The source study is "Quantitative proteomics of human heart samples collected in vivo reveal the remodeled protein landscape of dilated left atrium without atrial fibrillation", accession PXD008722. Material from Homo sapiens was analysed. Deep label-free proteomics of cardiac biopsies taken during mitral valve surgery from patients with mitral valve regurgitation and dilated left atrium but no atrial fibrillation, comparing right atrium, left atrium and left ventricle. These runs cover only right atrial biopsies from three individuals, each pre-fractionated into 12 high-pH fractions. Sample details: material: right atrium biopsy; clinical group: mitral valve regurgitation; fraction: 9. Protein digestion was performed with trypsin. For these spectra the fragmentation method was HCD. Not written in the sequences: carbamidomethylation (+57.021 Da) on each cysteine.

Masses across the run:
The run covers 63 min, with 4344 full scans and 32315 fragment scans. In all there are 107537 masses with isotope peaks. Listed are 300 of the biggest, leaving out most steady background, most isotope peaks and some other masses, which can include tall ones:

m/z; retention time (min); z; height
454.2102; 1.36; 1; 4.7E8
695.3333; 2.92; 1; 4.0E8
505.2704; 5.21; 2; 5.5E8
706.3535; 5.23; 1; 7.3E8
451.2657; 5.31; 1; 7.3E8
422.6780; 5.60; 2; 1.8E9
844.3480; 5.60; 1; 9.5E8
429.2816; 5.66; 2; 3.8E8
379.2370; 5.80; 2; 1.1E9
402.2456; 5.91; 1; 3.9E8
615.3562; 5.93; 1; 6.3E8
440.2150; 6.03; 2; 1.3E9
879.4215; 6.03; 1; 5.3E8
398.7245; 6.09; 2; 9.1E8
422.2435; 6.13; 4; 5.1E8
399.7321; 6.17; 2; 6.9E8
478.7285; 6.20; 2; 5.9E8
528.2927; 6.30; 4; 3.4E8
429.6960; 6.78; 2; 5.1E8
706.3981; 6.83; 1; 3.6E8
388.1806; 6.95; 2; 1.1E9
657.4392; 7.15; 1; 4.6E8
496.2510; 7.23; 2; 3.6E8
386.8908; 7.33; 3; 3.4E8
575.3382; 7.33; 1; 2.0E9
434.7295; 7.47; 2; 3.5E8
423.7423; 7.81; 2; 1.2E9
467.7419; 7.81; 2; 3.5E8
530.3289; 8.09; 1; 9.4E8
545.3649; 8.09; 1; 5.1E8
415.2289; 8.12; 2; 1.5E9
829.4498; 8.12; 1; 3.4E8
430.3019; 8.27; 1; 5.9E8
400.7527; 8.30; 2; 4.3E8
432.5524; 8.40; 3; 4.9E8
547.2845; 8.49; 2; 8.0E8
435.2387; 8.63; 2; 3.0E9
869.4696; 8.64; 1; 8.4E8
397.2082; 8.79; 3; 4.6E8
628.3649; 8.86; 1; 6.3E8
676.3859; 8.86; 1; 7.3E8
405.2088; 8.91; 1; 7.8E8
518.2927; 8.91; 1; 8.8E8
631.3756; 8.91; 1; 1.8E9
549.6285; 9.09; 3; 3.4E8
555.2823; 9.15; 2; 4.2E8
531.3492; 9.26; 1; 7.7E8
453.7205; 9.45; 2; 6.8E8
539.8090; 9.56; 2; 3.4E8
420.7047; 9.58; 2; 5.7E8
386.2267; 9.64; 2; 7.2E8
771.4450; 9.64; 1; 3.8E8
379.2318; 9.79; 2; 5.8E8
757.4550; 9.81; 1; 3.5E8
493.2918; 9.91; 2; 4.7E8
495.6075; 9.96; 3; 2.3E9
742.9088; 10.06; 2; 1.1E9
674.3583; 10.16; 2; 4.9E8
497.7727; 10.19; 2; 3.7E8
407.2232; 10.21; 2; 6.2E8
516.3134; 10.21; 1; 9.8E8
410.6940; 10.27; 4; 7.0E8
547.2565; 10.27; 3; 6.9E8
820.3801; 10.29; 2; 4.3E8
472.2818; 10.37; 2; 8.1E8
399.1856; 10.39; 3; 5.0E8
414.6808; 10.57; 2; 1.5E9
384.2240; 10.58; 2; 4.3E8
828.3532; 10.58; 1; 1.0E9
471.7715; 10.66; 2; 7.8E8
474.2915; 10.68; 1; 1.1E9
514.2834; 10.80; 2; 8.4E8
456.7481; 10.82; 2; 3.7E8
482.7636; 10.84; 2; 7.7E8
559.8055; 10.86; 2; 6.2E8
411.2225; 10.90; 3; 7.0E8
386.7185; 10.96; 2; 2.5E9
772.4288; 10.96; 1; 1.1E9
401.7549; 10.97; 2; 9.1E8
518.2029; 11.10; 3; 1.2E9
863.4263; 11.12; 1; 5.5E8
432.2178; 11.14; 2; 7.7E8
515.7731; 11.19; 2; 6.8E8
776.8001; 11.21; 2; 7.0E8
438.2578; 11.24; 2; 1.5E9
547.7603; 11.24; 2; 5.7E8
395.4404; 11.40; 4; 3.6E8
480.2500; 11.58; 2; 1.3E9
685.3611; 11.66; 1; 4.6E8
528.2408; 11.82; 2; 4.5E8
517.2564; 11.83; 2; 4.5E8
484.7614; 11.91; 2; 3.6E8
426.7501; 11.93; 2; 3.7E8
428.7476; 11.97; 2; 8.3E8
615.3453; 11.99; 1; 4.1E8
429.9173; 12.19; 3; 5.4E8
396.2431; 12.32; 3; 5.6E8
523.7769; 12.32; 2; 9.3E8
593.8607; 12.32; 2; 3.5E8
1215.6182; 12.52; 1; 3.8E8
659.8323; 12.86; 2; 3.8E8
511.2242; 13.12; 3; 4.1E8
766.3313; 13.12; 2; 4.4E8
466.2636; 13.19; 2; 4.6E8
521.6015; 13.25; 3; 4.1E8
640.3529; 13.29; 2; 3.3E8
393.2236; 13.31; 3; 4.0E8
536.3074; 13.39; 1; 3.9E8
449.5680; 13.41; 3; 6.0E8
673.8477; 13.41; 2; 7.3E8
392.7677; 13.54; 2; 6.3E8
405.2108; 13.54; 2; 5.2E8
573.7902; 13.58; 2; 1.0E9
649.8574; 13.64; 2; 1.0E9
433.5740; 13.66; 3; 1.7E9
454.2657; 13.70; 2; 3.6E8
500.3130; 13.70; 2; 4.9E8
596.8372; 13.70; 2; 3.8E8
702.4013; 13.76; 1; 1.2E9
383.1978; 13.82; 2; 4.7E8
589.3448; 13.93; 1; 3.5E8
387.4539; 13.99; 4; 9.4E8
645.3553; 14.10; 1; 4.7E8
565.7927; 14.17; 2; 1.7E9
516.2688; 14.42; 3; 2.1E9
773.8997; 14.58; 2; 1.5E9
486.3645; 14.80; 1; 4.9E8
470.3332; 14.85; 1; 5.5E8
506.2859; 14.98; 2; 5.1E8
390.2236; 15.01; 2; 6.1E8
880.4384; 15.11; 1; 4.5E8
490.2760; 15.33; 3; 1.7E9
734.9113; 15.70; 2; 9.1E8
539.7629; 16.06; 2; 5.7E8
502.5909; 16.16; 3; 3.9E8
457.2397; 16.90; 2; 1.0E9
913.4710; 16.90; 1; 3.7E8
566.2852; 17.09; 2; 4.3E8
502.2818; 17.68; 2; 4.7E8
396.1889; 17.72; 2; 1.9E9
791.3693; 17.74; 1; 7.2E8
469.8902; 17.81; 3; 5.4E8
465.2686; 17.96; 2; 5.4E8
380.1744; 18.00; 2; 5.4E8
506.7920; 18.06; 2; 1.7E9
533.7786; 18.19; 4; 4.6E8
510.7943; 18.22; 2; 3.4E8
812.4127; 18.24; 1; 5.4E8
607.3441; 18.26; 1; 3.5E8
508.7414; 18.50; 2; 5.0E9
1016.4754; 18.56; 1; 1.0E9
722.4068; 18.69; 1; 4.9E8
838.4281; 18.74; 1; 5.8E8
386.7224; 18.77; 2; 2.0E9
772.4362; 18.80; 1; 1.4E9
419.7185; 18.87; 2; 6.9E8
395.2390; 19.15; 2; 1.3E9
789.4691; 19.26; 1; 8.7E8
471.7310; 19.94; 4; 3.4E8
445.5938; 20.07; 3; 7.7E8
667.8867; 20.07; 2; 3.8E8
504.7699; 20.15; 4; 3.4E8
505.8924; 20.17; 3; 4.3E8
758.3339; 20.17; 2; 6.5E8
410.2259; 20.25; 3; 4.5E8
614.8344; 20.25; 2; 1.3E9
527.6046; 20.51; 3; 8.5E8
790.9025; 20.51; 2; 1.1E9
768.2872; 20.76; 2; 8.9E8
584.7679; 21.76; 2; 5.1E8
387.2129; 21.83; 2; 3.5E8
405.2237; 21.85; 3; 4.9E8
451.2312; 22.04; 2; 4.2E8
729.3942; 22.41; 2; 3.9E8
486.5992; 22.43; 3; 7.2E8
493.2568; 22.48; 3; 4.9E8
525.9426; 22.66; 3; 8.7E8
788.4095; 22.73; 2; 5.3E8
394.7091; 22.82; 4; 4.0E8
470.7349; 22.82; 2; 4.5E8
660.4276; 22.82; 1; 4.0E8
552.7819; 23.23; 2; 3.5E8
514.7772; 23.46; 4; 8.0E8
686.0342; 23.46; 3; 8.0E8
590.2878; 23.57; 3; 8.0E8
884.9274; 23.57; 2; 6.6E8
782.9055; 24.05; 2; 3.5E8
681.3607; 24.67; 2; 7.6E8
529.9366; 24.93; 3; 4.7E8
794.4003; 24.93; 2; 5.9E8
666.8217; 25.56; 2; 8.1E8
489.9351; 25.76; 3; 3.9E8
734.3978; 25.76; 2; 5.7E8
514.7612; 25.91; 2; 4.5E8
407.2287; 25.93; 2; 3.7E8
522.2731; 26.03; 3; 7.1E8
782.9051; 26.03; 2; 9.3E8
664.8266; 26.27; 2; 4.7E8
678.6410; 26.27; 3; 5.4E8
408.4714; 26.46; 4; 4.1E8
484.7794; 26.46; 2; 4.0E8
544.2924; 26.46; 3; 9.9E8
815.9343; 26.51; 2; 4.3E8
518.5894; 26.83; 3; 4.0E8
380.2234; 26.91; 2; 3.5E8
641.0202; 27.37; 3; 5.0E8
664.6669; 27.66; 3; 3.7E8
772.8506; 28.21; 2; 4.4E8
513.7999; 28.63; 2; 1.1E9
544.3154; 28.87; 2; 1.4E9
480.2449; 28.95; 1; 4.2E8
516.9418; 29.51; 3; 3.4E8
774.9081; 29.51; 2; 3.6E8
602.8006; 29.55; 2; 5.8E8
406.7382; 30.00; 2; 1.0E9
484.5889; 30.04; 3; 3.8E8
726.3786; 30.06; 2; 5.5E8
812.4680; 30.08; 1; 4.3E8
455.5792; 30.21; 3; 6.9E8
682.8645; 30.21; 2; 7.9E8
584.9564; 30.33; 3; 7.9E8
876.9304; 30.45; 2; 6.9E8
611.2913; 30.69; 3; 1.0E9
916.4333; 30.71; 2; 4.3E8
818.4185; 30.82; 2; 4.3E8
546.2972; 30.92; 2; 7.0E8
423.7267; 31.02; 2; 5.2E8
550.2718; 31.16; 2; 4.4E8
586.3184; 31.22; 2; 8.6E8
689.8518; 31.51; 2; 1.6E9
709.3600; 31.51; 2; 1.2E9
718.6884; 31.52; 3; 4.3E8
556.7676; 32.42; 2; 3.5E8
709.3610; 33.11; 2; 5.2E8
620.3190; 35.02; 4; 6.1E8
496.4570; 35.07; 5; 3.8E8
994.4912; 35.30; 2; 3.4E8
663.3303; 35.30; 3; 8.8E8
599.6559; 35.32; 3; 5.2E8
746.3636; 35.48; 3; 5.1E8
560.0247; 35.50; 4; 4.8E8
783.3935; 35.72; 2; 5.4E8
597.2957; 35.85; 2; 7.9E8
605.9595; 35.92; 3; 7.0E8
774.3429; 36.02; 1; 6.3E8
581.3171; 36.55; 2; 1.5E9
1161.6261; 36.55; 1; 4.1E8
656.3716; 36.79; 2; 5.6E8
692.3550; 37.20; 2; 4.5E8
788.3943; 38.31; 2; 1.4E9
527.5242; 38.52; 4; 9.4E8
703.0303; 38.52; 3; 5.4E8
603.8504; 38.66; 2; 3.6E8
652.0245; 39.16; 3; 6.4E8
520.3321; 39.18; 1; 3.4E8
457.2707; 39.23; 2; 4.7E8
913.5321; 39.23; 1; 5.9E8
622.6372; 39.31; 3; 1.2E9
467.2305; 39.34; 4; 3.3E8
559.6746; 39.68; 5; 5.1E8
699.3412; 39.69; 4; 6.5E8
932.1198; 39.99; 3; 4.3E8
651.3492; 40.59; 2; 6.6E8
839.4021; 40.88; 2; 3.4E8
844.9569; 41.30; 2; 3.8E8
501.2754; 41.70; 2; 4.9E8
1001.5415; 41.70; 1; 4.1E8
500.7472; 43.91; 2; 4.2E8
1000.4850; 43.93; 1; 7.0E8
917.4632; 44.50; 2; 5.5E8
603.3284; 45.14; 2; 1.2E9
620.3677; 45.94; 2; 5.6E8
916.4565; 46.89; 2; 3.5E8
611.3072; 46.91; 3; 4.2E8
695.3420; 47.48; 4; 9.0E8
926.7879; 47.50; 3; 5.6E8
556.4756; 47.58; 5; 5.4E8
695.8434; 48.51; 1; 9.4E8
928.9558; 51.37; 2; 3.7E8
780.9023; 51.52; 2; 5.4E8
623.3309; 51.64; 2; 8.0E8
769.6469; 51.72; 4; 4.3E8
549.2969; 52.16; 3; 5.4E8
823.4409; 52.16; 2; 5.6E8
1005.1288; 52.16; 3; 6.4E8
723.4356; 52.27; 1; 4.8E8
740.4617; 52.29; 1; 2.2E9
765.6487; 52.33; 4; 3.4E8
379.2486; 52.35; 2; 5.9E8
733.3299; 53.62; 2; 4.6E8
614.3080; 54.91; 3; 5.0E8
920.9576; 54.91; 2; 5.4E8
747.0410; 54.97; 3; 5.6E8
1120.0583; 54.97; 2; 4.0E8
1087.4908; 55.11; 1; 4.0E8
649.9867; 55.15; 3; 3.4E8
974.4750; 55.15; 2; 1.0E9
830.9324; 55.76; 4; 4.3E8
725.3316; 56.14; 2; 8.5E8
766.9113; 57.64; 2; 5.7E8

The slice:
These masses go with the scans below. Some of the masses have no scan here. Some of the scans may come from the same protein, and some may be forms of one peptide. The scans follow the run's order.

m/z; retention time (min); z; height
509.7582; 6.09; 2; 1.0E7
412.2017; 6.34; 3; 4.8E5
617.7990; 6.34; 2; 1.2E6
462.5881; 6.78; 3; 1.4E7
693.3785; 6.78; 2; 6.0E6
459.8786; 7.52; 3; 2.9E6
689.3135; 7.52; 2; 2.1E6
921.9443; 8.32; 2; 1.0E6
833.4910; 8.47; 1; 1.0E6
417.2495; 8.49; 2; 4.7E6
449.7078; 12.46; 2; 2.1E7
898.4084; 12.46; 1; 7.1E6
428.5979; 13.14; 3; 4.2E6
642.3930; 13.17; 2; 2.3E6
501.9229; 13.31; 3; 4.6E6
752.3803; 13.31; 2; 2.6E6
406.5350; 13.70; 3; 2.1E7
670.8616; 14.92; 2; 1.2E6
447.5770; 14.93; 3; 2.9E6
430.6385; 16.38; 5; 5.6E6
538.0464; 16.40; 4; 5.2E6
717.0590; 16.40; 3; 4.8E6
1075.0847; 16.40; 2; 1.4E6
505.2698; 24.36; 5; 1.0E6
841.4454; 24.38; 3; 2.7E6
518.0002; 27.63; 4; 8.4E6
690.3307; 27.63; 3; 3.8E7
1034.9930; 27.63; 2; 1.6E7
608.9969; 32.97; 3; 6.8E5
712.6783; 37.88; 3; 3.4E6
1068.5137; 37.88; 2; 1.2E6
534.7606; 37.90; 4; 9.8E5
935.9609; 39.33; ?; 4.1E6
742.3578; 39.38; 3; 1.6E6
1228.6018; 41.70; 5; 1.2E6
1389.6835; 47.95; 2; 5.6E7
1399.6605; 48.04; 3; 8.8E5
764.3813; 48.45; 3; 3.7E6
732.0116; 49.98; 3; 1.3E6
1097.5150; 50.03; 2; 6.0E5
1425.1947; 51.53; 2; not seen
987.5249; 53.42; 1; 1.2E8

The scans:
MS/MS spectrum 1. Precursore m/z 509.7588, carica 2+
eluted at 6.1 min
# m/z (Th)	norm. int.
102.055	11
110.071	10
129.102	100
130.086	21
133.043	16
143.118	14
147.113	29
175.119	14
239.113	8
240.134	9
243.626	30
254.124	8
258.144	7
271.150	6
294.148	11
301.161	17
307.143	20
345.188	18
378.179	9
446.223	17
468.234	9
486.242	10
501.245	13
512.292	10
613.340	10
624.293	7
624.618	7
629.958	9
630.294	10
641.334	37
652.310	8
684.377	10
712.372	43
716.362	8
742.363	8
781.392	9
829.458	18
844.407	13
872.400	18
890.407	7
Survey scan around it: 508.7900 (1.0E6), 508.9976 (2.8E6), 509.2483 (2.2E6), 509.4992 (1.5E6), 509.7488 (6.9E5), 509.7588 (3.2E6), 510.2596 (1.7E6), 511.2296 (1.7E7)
What each peak is:
147.113 y1 +K
307.143 y2 +C
378.179 y3 +A
271.150 b2 +NR
512.292 b4 +LQ
641.334 b5 +E
712.372 b6 +A
872.400 b7 +C
129.102 y1-H2O
130.086 y1-NH3
254.124 b2-NH3
613.340 a5
684.377 a6
844.407 a7
501.245 parent-NH3 2+
102.055 immonium E
133.043 immonium C(cam)
Interpretation: NRLQEACK [high, 99%]

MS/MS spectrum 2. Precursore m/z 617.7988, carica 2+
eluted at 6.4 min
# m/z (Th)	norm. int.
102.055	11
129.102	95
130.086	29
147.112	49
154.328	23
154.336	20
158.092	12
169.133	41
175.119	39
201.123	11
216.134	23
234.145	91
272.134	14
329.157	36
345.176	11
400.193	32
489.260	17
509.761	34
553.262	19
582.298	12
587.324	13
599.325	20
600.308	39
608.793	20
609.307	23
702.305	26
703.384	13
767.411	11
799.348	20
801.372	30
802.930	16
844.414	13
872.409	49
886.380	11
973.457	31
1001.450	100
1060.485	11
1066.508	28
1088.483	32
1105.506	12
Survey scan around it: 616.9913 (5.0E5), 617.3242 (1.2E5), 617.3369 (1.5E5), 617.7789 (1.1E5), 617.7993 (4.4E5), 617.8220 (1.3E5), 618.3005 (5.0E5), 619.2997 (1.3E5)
What each peak is:
147.112 y1 +K
234.145 y2 +S
509.761 y9 2+
702.305 b6
801.372 b7 +V
872.409 b8 +A
1001.450 b9 +E
1088.483 b10 +S
129.102 y1-H2O
130.086 y1-NH3
216.134 y2-H2O
345.176 y3-H2O
844.414 a8
973.457 a9
1060.485 a10
608.793 parent-H2O 2+
102.055 immonium E
Interpretation: SEERAEVAESK [high, 99%]

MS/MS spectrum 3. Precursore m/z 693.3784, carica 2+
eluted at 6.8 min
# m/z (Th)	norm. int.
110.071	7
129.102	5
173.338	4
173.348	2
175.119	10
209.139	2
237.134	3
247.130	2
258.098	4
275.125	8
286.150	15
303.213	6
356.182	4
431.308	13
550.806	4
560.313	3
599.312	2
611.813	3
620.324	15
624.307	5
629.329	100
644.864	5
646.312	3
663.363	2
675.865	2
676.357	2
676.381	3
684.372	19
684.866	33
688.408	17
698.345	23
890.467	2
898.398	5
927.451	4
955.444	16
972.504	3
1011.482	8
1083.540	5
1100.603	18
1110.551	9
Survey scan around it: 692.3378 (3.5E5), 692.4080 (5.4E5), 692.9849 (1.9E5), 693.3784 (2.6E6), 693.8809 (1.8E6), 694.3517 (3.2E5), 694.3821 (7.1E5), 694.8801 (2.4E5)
What each peak is:
303.213 y2 +RK
431.308 y3 +K
688.408 y5 +QE
890.467 y7 +SD
1100.603 y9 +PL
550.806 y9 2+
286.150 b2 +[+42.0106]-SR
698.345 b6
955.444 b8 +QE
1083.540 b9 +K
620.324 b10 2+ +R
129.102 y1-H2O
611.813 b10-NH3 2+
927.451 a8
684.372 parent-H2O 2+
684.866 parent-NH3 2+
Interpretation: [+42.0106]-SRPLSDQEKRK [high, 99%]

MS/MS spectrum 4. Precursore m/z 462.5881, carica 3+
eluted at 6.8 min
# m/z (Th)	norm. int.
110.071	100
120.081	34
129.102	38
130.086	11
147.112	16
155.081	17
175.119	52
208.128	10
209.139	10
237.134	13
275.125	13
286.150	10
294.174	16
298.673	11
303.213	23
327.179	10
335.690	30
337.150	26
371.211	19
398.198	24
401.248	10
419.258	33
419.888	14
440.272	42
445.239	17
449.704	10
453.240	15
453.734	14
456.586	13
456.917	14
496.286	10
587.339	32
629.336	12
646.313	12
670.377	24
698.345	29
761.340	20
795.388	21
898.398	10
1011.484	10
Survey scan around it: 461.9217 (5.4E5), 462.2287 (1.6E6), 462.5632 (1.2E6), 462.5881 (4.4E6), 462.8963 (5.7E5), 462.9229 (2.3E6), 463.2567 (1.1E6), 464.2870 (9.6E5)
Same neutral mass as scan 3, at another charge and at about the same time. Shared peaks include scan 3's b2, b6 and y2.
What each peak is:
147.112 y1 +K
303.213 y2 +R
286.150 b2 +[+42.0106]-SR
496.286 b4 +PL
698.345 b6 +SD
129.102 y1-H2O
130.086 y1-NH3
456.586 parent-H2O 3+
456.917 parent-H2O 3+ iso1
Interpretation: [+42.0106]-SRPLSDQEKRK [fairly high, 90%]

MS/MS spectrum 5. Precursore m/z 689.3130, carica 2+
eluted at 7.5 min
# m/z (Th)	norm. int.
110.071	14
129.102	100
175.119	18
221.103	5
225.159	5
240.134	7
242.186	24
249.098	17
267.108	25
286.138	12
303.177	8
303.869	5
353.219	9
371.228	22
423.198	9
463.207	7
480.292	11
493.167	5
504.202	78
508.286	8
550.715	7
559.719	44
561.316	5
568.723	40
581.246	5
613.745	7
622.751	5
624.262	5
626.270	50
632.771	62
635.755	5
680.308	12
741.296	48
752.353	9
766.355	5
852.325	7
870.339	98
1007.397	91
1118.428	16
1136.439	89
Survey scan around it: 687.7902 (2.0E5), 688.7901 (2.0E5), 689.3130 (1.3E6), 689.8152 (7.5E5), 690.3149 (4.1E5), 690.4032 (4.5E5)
What each peak is:
175.119 y1 +R
303.177 y3 +GA
463.207 y4 +C
626.270 y5 +Y
741.296 y6 +D
870.339 y7 +E
1007.397 y8 +H
504.202 y8 2+
1136.439 y9 +E
568.723 y9 2+
632.771 y10 2+ +K
242.186 b2 +LK
371.228 b3 +E
508.286 b4 +H
752.353 b6 +ED
852.325 y7-H2O
1118.428 y9-H2O
559.719 y9-H2O 2+
624.262 y10-NH3 2+
225.159 b2-NH3
353.219 b3-H2O
480.292 a4
680.308 parent-H2O 2+
249.098 int(EH-H2O)
267.108 int(EH)
110.071 immonium H
Interpretation: LKEHEDYCGAR [high, 99%]

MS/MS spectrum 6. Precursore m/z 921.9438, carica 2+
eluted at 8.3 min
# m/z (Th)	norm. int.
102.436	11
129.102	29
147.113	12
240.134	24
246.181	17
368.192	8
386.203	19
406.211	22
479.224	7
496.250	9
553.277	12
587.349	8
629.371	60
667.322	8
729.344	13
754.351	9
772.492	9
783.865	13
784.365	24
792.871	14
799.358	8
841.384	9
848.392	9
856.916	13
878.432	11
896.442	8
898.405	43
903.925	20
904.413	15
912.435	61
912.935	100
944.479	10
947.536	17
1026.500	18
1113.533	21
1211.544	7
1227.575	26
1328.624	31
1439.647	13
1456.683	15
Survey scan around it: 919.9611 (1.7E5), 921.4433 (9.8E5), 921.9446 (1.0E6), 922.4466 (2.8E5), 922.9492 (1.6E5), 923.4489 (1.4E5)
What each peak is:
147.113 y1 +K
246.181 y2 +V
406.211 y3 +C
553.277 y4 +F
667.322 y5 +N
754.351 y6 +S
841.384 y7 +S
898.405 y8 +G
1026.500 y9 +K
1113.533 y10 +S
1227.575 y11 +N
1328.624 y12 +T
1456.683 y13 +Q
792.871 y14 2+ +Q
856.916 y15 2+ +K
386.203 b3 +EKQ
729.344 b6 +QTN
944.479 b8 +SK
848.392 b15 2+
129.102 y1-H2O
1439.647 y13-NH3
783.865 y14-H2O 2+
784.365 y14-NH3 2+
240.134 b2-H2O
368.192 b3-H2O
496.250 b4-H2O
799.358 b7-NH3
912.435 parent-H2O 2+
912.935 parent-NH3 2+
Interpretation: EKQQTNSKGSSNFCVK isolated at M+1 [high, 99%]

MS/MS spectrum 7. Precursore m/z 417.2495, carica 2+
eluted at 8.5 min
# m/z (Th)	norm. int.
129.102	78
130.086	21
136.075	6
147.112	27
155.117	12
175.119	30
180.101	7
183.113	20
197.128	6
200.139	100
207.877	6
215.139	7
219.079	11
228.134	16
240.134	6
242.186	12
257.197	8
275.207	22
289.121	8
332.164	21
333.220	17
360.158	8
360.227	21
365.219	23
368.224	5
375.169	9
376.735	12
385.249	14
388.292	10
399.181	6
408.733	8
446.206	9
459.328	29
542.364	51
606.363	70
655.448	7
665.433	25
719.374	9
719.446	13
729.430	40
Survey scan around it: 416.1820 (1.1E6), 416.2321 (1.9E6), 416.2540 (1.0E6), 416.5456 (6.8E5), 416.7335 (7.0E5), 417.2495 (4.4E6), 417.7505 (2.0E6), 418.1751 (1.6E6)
What each peak is:
147.112 y1 +K
275.207 y2 +K
388.292 y3 +L
459.328 y4 +A
606.363 y5 +M[+15.9949]
719.446 y6 +L
360.227 y6 2+
228.134 b2 +NL
375.169 b3 +M[+15.9949]
446.206 b4 +A
129.102 y1-H2O
130.086 y1-NH3
257.197 y2-H2O
542.364 y5-CH4SO
655.448 y6-CH4SO
200.139 a2
385.249 parent-CH4SO 2+
408.733 parent-NH3 2+
219.079 int(M[+15.9949]A)
242.186 int(LK)
332.164 int(LM[+15.9949]A)
Interpretation: NLM[+15.9949]ALKK [high, 99%]

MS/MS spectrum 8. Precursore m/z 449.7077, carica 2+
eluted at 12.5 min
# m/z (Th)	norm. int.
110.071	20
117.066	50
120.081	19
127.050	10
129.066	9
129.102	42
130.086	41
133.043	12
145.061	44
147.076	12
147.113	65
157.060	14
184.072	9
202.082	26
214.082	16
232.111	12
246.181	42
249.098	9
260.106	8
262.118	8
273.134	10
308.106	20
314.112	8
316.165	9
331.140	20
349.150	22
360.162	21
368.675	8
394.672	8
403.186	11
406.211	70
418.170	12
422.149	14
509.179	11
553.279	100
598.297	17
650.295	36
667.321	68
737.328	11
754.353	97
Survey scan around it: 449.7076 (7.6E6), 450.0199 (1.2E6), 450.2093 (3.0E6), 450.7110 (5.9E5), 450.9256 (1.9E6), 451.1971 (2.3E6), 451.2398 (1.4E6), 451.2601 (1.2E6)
What each peak is:
147.113 y1 +K
246.181 y2 +V
406.211 y3 +C
553.279 y4 +F
667.321 y5 +N
754.353 y6 +S
145.061 b2 +GS
129.102 y1-H2O
130.086 y1-NH3
650.295 y5-NH3
737.328 y6-NH3
368.675 y6-H2O 2+
127.050 b2-H2O
214.082 b3-H2O
117.066 a2
184.072 int(SN-H2O)
202.082 int(SN)
232.111 int(CV-CO)
260.106 int(CV)
262.118 int(NF)
308.106 int(FC)
331.140 int(SNF-H2O)
349.150 int(SNF)
422.149 int(NFC)
509.179 int(SNFC)
120.081 immonium F
133.043 immonium C(cam)
Interpretation: GSSNFCVK [high, 99%]

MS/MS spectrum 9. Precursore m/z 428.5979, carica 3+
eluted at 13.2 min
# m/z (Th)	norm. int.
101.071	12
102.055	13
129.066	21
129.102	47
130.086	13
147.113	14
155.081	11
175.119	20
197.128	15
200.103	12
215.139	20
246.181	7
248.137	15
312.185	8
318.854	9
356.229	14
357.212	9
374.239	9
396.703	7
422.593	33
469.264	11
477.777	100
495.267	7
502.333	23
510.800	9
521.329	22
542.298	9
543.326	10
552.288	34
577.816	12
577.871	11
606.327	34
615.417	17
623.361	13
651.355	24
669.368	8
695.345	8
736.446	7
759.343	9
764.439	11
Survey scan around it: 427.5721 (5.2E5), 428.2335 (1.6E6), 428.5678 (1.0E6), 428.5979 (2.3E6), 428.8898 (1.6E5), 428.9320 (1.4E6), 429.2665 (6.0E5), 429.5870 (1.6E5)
What each peak is:
147.113 y1 +K
246.181 y2 +V
374.239 y3 +Q
502.333 y4 +K
615.417 y5 +I
521.329 y9 2+
577.871 y10 2+ +L
669.368 b6
129.102 y1-H2O
130.086 y1-NH3
356.229 y3-H2O
357.212 y3-NH3
495.267 b4-H2O
248.137 b4-H2O 2+
552.288 b5-H2O
651.355 b6-H2O
764.439 b7-H2O
510.800 b9-H2O 2+
102.055 a1
215.139 a2
422.593 parent-H2O 3+
101.071 immonium Q
Interpretation: ELNRGVIKQVK [high, 99%]

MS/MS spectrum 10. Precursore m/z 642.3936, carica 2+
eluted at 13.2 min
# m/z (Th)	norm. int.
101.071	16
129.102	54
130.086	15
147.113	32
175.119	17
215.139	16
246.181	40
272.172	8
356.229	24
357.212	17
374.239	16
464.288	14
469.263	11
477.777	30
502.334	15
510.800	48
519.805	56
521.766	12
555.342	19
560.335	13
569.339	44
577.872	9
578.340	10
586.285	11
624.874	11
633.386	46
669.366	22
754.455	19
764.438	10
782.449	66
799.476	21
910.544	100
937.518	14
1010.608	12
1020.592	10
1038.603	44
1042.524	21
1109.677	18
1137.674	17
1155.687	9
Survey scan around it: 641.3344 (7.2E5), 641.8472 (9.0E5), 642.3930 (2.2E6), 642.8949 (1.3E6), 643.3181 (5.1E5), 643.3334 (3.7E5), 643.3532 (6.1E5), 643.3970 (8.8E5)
The same neutral mass as scan 9, at another charge and at about the same time. Shared peaks include that scan's b6, y1, y2, y3, y4 and y10 2+.
What each peak is:
147.113 y1 +K
246.181 y2 +V
374.239 y3 +Q
502.334 y4 +K
577.872 y10 2+
669.366 b6
782.449 b7 +I
910.544 b8 +K
1038.603 b9 +Q
519.805 b9 2+
1137.674 b10 +V
569.339 b10 2+
129.102 y1-H2O
130.086 y1-NH3
356.229 y3-H2O
357.212 y3-NH3
764.438 b7-H2O
1020.592 b9-H2O
510.800 b9-H2O 2+
560.335 b10-H2O 2+
215.139 a2
754.455 a7
1010.608 a9
1109.677 a10
633.386 parent-H2O 2+
101.071 immonium Q
Interpretation: ELNRGVIKQVK [high, 99%]

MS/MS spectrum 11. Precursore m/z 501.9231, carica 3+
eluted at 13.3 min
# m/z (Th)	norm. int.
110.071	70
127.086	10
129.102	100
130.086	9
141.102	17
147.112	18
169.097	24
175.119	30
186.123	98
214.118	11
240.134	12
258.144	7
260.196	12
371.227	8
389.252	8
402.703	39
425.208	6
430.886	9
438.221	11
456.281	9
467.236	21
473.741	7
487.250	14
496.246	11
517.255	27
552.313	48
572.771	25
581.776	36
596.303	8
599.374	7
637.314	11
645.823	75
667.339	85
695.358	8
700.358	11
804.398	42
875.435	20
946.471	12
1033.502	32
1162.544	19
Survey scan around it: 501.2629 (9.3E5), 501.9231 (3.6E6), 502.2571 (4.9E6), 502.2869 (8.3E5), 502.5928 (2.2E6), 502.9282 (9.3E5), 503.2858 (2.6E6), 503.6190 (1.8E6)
What each peak is:
175.119 y1 +R
389.252 y3 +TL
552.313 y4 +Y
667.339 y5 +D
804.398 y6 +H
402.703 y6 2+
875.435 y7 +A
438.221 y7 2+
946.471 y8 +A
473.741 y8 2+
1033.502 y9 +S
517.255 y9 2+
1162.544 y10 +E
581.776 y10 2+
645.823 y11 2+ +K
430.886 y11 3+
695.358 y12 2+ +V
214.118 b2 +NV
700.358 b7
572.771 y10-H2O 2+
637.314 y11-NH3 2+
186.123 a2
496.246 parent-NH3 3+
240.134 int(KE-H2O)
258.144 int(KE)
110.071 immonium H
Interpretation: NVKESAAHDYTLR [high, 99%]

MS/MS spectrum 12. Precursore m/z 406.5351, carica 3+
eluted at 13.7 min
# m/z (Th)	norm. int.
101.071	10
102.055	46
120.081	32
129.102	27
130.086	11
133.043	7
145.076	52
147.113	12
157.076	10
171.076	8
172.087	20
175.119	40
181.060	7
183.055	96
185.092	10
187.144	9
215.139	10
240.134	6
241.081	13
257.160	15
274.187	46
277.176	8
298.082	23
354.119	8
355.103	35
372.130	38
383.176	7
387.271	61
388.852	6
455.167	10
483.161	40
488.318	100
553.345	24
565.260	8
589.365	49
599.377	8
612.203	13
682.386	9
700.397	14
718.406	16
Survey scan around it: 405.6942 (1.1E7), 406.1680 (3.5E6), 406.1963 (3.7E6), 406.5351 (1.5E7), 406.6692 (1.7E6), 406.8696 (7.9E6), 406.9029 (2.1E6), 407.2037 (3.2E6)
What each peak is: nothing assigned
Interpretation: unidentified

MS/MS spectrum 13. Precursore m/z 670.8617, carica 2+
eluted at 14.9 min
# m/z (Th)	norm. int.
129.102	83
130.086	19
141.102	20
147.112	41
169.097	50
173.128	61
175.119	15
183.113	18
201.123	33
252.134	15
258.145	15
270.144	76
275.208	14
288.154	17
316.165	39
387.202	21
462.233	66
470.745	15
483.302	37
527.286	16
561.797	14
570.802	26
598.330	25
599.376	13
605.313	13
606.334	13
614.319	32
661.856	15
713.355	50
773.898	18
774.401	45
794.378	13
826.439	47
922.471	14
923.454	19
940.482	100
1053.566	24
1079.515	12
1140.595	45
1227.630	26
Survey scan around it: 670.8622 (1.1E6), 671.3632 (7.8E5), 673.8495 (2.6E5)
What each peak is:
147.112 y1 +K
275.208 y2 +K
483.302 y4 +HA
598.330 y5 +D
713.355 y6 +D
826.439 y7 +L
940.482 y8 +N
470.745 y8 2+
1053.566 y9 +L
527.286 y9 2+
1140.595 y10 +S
570.802 y10 2+
1227.630 y11 +S
614.319 y11 2+
201.123 b2 +LS
288.154 b3 +S
129.102 y1-H2O
130.086 y1-NH3
922.471 y8-H2O
923.454 y8-NH3
462.233 y8-NH3 2+
561.797 y10-H2O 2+
605.313 y11-H2O 2+
183.113 b2-H2O
270.144 b3-H2O
173.128 a2
661.856 parent-H2O 2+
Interpretation: LSSLNLDDHAKK [high, 99%]

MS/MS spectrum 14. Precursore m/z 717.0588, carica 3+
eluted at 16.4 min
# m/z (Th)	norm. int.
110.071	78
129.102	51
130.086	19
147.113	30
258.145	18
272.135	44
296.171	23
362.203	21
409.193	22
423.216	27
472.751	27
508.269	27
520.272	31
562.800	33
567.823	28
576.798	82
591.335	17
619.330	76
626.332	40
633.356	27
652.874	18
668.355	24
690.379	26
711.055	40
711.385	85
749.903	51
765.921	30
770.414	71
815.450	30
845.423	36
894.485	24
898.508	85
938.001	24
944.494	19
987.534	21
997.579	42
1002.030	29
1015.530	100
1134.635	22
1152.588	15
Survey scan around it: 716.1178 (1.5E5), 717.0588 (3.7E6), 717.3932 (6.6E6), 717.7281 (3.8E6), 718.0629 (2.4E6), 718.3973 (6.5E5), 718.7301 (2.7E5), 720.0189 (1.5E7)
What each peak is:
147.113 y1 +K
362.203 y3 +SQ
520.272 y5 +SA
633.356 y6 +L
770.414 y7 +H
898.508 y8 +K
997.579 y9 +V
1134.635 y10 +H
567.823 y10 2+
652.874 y12 2+ +VA
765.921 y14 2+ +PE
272.135 b2 +RD
409.193 b3 +H
619.330 b5 +PL
845.423 b7 +PE
423.216 b7 2+
944.494 b8 +V
472.751 b8 2+
1015.530 b9 +A
508.269 b9 2+
1152.588 b10 +H
576.798 b10 2+
626.332 b11 2+ +V
690.379 b12 2+ +K
815.450 b14 2+ +HL
894.485 b16 2+ +SA
938.001 b17 2+ +S
1002.030 b18 2+ +Q
129.102 y1-H2O
130.086 y1-NH3
258.145 y2-NH3
749.903 b13-H2O 2+
591.335 a5
987.534 a9
711.055 parent-H2O 3+
711.385 parent-NH3 3+
110.071 immonium H
Interpretation: RDHPLPEVAHVKHLSASQK [high, 99%]

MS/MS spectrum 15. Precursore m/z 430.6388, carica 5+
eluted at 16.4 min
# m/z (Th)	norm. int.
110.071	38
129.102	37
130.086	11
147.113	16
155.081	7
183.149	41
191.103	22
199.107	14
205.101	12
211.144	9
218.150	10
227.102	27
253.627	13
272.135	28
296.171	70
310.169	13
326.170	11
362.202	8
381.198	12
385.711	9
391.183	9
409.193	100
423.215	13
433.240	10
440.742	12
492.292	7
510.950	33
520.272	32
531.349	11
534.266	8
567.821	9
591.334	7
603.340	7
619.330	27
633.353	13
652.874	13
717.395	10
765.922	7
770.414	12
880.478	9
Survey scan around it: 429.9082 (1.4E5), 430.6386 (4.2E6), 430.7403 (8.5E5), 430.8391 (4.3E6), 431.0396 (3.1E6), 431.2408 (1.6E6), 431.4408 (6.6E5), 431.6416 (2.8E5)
The same neutral mass as scan 14, at another charge and at about the same time. The peaks in common include scan 14's y1, y3, y5, y6, y7, y10 2+, y12 2+ and y14 2+.
What each peak is:
147.113 y1 +K
362.202 y3 +SQ
433.240 y4 +A
520.272 y5 +S
633.353 y6 +L
770.414 y7 +H
385.711 y7 2+
567.821 y10 2+ +HVK
603.340 y11 2+ +A
652.874 y12 2+ +V
717.395 y13 2+ +E
765.922 y14 2+ +P
510.950 y14 3+
272.135 b2 +RD
409.193 b3 +H
205.101 b3 2+
253.627 b4 2+ +P
619.330 b5 +L
310.169 b5 2+
423.215 b7 2+ +PE
129.102 y1-H2O
130.086 y1-NH3
391.183 b3-H2O
381.198 a3
591.334 a5
183.149 int(PL-CO)
199.107 int(PE-CO)
211.144 int(PL)
227.102 int(PE)
326.170 int(PEV)
534.266 int(PEVAH)
110.071 immonium H
Interpretation: RDHPLPEVAHVKHLSASQK [high, 99%]

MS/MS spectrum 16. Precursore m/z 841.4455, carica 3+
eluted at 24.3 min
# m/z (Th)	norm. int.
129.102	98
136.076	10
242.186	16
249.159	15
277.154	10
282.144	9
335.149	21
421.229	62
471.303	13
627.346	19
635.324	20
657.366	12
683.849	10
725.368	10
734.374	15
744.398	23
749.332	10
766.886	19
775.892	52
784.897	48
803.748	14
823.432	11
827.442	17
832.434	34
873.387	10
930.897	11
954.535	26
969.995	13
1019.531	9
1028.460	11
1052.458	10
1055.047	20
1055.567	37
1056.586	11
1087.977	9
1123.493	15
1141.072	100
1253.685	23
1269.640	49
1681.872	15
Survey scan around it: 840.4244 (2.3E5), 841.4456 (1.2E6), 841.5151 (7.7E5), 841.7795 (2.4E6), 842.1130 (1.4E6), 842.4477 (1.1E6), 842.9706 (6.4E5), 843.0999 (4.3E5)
What each peak is:
471.303 y4
657.366 y6 +GE
744.398 y7 +S
421.229 y8 2+ +P
954.535 y9 +L
1253.685 y12 +PTT
627.346 y12 2+
969.995 y18 2+
1019.531 y19 2+ +V
1055.047 y20 2+ +A
1141.072 y22 2+ +GD
803.748 y23 3+ +K
242.186 b2 +IK
1269.640 b12
635.324 b12 2+
683.849 b13 2+ +P
734.374 b14 2+ +T
784.897 b15 2+ +T
1681.872 b16 +L
725.368 b14-H2O 2+
775.892 b15-H2O 2+
832.434 b16-H2O 2+
Interpretation: IKGDAVGRVDEEPTTLPSGEAKPR [high, 99%]

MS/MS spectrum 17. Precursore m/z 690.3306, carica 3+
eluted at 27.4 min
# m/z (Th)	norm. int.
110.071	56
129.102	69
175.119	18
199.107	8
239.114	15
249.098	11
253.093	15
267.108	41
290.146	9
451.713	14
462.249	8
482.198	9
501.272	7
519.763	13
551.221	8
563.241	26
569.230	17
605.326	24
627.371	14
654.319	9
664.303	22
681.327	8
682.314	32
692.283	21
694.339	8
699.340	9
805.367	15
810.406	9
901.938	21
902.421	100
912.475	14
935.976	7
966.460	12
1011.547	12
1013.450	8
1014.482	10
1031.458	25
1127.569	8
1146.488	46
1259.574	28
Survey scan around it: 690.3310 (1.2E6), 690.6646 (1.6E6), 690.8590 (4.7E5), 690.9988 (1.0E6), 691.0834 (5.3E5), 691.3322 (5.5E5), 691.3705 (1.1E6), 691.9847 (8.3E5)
What each peak is:
175.119 y1 +R
290.146 y2 +D
563.241 y5 +GSE
692.283 y6 +E
805.367 y7 +L
902.421 y8 +P
451.713 y8 2+
1031.458 y9 +E
1146.488 y10 +D
1259.574 y11 +I
694.339 y12 2+ +K
901.938 y17 2+
966.460 y18 2+ +E
267.108 b2 +HE
482.198 b5 +SGA
569.230 b6 +S
682.314 b7 +I
810.406 b8 +K
462.249 b9 2+ +I
519.763 b10 2+ +D
1013.450 y9-H2O
249.098 b2-H2O
551.221 b6-H2O
664.303 b7-H2O
239.114 a2
654.319 a7
110.071 immonium H
Interpretation: HESGASIKIDEPLEGSEDR [high, 99%]

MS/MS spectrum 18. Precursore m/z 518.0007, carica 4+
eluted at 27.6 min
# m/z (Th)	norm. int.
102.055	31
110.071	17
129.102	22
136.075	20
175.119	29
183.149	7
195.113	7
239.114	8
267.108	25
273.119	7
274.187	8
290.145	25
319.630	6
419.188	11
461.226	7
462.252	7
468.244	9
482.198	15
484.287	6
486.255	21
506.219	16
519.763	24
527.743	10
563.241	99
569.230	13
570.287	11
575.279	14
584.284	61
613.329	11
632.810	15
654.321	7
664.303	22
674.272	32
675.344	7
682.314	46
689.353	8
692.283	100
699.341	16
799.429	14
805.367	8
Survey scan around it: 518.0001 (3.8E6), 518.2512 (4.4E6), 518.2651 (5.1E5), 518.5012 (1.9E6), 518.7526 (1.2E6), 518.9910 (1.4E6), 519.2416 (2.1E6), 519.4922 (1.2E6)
The same neutral mass as scan 17, at another charge and at about the same time. The peaks in common include that scan's b7, b9 2+, b10 2+, y1, y2, y5, y6 and y7.
What each peak is:
175.119 y1 +R
290.145 y2 +D
419.188 y3 +E
506.219 y4 +S
563.241 y5 +G
692.283 y6 +E
805.367 y7 +L
267.108 b2 +HE
482.198 b5 +SGA
569.230 b6 +S
682.314 b7 +I
462.252 b9 2+ +KI
519.763 b10 2+ +D
584.284 b11 2+ +E
632.810 b12 2+ +P
689.353 b13 2+ +L
273.119 y2-NH3
674.272 y6-H2O
664.303 b7-H2O
575.279 b11-H2O 2+
239.114 a2
654.321 a7
486.255 int(KIDE)
102.055 immonium E
110.071 immonium H
Interpretation: HESGASIKIDEPLEGSEDR [high, 99%]

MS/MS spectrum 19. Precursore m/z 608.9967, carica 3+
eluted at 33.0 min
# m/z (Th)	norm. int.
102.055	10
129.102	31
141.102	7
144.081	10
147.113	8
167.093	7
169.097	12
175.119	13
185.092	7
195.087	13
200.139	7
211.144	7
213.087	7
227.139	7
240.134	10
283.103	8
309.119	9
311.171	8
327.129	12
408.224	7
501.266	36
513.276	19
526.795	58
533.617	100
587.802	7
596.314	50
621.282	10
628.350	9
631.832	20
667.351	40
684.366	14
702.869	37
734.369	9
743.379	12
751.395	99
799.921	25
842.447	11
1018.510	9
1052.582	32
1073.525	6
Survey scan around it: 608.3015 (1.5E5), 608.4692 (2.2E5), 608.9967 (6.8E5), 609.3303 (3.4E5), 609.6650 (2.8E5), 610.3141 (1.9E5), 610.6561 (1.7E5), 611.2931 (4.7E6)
What each peak is:
175.119 y1 +R
513.276 y5
596.314 y12 2+
631.832 y13 2+ +A
667.351 y14 2+ +A
702.869 y15 2+ +A
751.395 y16 2+ +P
501.266 y16 3+
799.921 y17 2+ +P
533.617 y17 3+
227.139 b2 +[+42.0106]-AL
587.802 y12-NH3 2+
240.134 int(PAA)
311.171 int(PAAA)
408.224 int(PPAAA)
102.055 immonium E
Interpretation: [+42.0106]-ALPPAAAPPAGAREPPGSR [fairly high, 90%]

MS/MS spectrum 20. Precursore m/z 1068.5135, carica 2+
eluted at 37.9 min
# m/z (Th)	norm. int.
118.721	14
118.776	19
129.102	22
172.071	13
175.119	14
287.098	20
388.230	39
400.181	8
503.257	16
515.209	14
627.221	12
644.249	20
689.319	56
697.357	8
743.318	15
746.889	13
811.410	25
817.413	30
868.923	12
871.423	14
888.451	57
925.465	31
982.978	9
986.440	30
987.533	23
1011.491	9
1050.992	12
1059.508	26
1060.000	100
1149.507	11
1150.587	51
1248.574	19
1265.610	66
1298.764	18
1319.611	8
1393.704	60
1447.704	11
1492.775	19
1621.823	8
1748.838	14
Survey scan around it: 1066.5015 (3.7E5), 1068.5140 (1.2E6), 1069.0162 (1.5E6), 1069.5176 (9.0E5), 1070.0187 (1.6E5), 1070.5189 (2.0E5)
What each peak is:
175.119 y1 +R
388.230 y3 +VN
503.257 y4 +D
689.319 y6 +GE
817.413 y7 +K
888.451 y8 +A
1150.587 y10 +YV
1265.610 y11 +D
1393.704 y12 +K
697.357 y12 2+
1492.775 y13 +V
746.889 y13 2+
1621.823 y14 +E
811.410 y14 2+
868.923 y15 2+ +D
925.465 y16 2+ +L
982.978 y17 2+ +D
1011.491 y18 2+ +G
172.071 b2 +NG
287.098 b3 +D
400.181 b4 +L
515.209 b5 +D
644.249 b6 +E
743.318 b7 +V
986.440 b9 +KD
1149.507 b10 +Y
1248.574 b11 +V
1319.611 b12 +A
1447.704 b13 +K
627.221 b6-NH3
1059.508 parent-H2O 2+
1060.000 parent-NH3 2+
Interpretation: NGDLDEVKDYVAKGEDVNR [high, 99%]

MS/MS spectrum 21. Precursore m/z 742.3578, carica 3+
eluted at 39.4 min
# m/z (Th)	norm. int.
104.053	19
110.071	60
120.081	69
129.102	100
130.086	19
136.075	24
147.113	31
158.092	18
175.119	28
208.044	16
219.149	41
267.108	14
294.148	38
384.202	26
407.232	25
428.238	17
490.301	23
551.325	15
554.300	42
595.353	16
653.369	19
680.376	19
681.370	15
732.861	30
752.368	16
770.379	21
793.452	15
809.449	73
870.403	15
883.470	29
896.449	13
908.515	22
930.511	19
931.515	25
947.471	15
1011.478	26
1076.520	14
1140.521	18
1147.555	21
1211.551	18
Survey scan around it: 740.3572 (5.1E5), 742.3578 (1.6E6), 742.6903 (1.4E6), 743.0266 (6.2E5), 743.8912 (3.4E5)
What each peak is:
147.113 y1 +K
294.148 y2 +M[+15.9949]
407.232 y3 +L
554.300 y4 +F
653.369 y5 +V
896.449 y7 +DQ
1011.478 y8 +D
1140.521 y9 +E
1211.551 y10 +A
384.202 b3 +FVH
770.379 b6 +EKE
883.470 b7 +I
129.102 y1-H2O
130.086 y1-NH3
490.301 y4-CH4SO
1076.520 y9-CH4SO
1147.555 y10-CH4SO
752.368 b6-H2O
219.149 a2
267.108 int(HE)
104.053 immonium M
110.071 immonium H
120.081 immonium F
Interpretation: FVHEKEIMAEDDQVFLM[+15.9949]K [high, 99%]

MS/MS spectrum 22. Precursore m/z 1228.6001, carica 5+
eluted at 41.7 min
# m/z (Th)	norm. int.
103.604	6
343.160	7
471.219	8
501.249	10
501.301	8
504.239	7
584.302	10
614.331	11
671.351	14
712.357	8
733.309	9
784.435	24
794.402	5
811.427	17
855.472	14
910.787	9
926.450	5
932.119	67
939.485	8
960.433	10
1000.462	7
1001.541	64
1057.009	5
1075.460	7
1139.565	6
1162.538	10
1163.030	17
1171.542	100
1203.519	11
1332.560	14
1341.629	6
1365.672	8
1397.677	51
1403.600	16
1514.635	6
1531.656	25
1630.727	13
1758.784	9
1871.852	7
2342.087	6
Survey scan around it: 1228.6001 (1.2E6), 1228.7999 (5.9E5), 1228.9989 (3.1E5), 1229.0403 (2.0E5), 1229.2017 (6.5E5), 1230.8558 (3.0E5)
What each peak is: nothing assigned
Interpretation: none found

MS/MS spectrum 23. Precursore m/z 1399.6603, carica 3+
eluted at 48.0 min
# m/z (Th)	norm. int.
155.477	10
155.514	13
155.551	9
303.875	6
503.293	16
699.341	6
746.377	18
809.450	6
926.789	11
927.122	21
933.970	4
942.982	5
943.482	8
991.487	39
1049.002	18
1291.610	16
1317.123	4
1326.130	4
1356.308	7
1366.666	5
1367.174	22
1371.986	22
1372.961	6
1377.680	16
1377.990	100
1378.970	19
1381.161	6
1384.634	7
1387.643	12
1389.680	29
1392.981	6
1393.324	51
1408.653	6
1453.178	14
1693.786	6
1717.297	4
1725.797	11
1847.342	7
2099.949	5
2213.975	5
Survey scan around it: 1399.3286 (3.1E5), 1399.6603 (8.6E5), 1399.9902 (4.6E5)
What each peak is:
503.293 y4
746.377 y6 +QD
1291.610 y11
2213.975 y19
699.341 b6
933.970 b16 2+
991.487 b17 2+ +N[+0.9840]
1049.002 b18 2+ +D
1392.981 parent-H2O 3+
1393.324 parent-H2O 3+ iso1
Interpretation: EQGLRDIASTPHELYRN[+0.9840]DYATM[+15.9949]LPDSTEIDQDTINR isolated at M+2 [low, 60%]

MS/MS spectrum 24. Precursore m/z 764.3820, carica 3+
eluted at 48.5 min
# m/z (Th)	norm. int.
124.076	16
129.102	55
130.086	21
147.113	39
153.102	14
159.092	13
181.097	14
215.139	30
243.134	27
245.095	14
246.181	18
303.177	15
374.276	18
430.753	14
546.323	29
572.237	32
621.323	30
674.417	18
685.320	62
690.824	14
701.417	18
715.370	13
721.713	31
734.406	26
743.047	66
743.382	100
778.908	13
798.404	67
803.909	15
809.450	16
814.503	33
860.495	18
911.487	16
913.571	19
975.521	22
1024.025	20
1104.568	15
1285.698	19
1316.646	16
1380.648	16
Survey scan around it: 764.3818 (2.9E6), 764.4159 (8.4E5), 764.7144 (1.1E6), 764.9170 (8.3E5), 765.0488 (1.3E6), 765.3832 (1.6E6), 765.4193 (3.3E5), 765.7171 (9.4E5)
What each peak is: nothing assigned
Interpretation: no confident match

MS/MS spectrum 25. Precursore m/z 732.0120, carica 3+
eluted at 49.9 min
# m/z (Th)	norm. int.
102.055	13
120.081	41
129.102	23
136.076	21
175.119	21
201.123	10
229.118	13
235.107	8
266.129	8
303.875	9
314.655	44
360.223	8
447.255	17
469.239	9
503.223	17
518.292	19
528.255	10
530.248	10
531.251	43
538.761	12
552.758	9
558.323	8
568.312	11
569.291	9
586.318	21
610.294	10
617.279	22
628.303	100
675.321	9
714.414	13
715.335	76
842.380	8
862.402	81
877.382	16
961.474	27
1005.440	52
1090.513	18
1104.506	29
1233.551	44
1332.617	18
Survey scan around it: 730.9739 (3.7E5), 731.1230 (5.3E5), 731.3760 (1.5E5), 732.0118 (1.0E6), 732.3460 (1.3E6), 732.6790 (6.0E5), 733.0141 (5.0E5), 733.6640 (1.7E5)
What each peak is:
175.119 y1 +R
531.251 y5
266.129 y5 2+
628.303 y6 +P
314.655 y6 2+
715.335 y7 +S
862.402 y8 +F
961.474 y9 +V
1090.513 y10 +E
528.255 b5
675.321 b6 +F
877.382 b8 +SD
1005.440 b9 +Q
503.223 b9 2+
1104.506 b10 +V
552.758 b10 2+
1233.551 b11 +E
617.279 b11 2+
1332.617 b12 +V
610.294 y6-H2O
201.123 int(VE-CO)
229.118 int(VE)
235.107 int(FS)
102.055 immonium E
120.081 immonium F
136.076 immonium Y
Interpretation: YGGLHFSDQVEVFSPPGSDR [high, 99%]

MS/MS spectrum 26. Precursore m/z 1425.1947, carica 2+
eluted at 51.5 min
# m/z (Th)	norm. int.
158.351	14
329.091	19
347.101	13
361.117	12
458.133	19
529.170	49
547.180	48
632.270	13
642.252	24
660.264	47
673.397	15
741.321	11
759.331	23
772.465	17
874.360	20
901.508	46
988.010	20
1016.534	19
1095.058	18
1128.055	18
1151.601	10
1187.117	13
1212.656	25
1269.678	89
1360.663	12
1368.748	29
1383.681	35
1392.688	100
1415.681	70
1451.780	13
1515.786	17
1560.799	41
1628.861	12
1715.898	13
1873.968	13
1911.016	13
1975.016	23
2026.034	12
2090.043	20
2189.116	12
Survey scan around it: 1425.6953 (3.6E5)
What each peak is:
673.397 y5
772.465 y6 +V
901.508 y7 +E
1016.534 y8 +D
1212.656 y10 +PV
1269.678 y11 +G
1368.748 y12 +V
1515.786 y13 +M[+15.9949]
1628.861 y14 +L
1715.898 y15 +S
1873.968 y17 +GT
1975.016 y18 +T
988.010 y18 2+
2090.043 y19 +D
2189.116 y20 +V
1095.058 y20 2+
1151.601 y21 2+ +I
1187.117 y22 2+ +A
347.101 b3 +EGC
547.180 b5 +EA
660.264 b6 +I
759.331 b7 +V
874.360 b8 +D
1451.780 y13-CH4SO
1911.016 y18-CH4SO
2026.034 y19-CH4SO
329.091 b3-H2O
458.133 b4-H2O
529.170 b5-H2O
642.252 b6-H2O
741.321 b7-H2O
632.270 a6
1392.688 parent-CH4SO 2+
1415.681 parent-H2O 2+
361.117 int(CEA)
Interpretation: EGCEAIVDTGTSLM[+15.9949]VGPVDEVRELQK isolated at M+1 [high, 99%]

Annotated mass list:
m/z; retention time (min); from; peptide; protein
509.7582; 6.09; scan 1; NRLQEACK; PRKAR2B
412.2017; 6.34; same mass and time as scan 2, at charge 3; SEERAEVAESK; TPM2
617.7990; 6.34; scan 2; SEERAEVAESK; TPM2
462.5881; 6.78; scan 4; [+42.0106]-SRPLSDQEKRK; PYGM
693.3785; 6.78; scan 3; [+42.0106]-SRPLSDQEKRK; PYGM
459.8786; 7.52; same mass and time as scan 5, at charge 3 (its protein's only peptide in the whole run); LKEHEDYCGAR; TRAFD1 (rests on one peptide)
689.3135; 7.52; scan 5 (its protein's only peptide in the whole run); LKEHEDYCGAR; TRAFD1 (rests on one peptide)
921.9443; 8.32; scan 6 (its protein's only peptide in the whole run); EKQQTNSKGSSNFCVK isolated at M+1; AHCYL1 (rests on one peptide)
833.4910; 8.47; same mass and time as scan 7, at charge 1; NLM[+15.9949]ALKK; PPT1
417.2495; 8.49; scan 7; NLM[+15.9949]ALKK; PPT1
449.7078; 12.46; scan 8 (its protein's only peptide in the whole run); GSSNFCVK; AHCYL1 (rests on one peptide)
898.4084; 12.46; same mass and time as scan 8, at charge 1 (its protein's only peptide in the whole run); GSSNFCVK; AHCYL1 (rests on one peptide)
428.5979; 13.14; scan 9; ELNRGVIKQVK; HP1BP3
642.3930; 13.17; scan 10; ELNRGVIKQVK; HP1BP3
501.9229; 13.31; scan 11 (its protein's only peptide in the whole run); NVKESAAHDYTLR; PTPN11 (rests on one peptide)
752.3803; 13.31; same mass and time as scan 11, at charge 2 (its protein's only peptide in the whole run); NVKESAAHDYTLR; PTPN11 (rests on one peptide)
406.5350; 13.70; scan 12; not assigned; -
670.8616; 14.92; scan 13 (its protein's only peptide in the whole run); LSSLNLDDHAKK; MRPS35 (rests on one peptide)
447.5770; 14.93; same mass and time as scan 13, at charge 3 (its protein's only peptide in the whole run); LSSLNLDDHAKK; MRPS35 (rests on one peptide)
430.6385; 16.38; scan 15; RDHPLPEVAHVKHLSASQK; COX4I1
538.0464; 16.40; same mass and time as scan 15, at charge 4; RDHPLPEVAHVKHLSASQK; COX4I1
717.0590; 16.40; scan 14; RDHPLPEVAHVKHLSASQK; COX4I1
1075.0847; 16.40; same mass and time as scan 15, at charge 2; RDHPLPEVAHVKHLSASQK; COX4I1
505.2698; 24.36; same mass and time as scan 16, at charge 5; IKGDAVGRVDEEPTTLPSGEAKPR; WASHC2A
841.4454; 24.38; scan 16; IKGDAVGRVDEEPTTLPSGEAKPR; WASHC2A
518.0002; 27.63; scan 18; HESGASIKIDEPLEGSEDR; HNRNPK
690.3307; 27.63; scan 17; HESGASIKIDEPLEGSEDR; HNRNPK
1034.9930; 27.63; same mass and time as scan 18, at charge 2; HESGASIKIDEPLEGSEDR; HNRNPK
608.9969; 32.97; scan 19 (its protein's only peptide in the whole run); [+42.0106]-ALPPAAAPPAGAREPPGSR; EIF4E3 (rests on one peptide)
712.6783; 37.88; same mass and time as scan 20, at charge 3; NGDLDEVKDYVAKGEDVNR; MTPN
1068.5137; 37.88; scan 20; NGDLDEVKDYVAKGEDVNR; MTPN
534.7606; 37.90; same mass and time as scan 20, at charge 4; NGDLDEVKDYVAKGEDVNR; MTPN
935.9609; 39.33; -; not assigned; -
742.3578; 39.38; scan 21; FVHEKEIMAEDDQVFLM[+15.9949]K; DYNC1LI1
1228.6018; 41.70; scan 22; not assigned; -
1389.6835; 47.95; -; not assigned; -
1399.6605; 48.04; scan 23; EQGLRDIASTPHELYRN[+0.9840]DYATM[+15.9949]LPDSTEIDQDTINR isolated at M+2 (uncertain); COL6A2, if the peptide is right
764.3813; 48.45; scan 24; not assigned; -
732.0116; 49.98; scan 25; YGGLHFSDQVEVFSPPGSDR; COL6A2
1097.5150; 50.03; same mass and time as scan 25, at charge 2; YGGLHFSDQVEVFSPPGSDR; COL6A2
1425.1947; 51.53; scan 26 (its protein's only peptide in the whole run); EGCEAIVDTGTSLM[+15.9949]VGPVDEVRELQK isolated at M+1; CTSD (rests on one peptide)
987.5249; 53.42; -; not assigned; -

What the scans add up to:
- Scans 6 and 8: 2 peptides of S-adenosylhomocysteine hydrolase-like protein 1 (AHCYL1, O43865). These scans cover residues 93-108 of its 530 residues.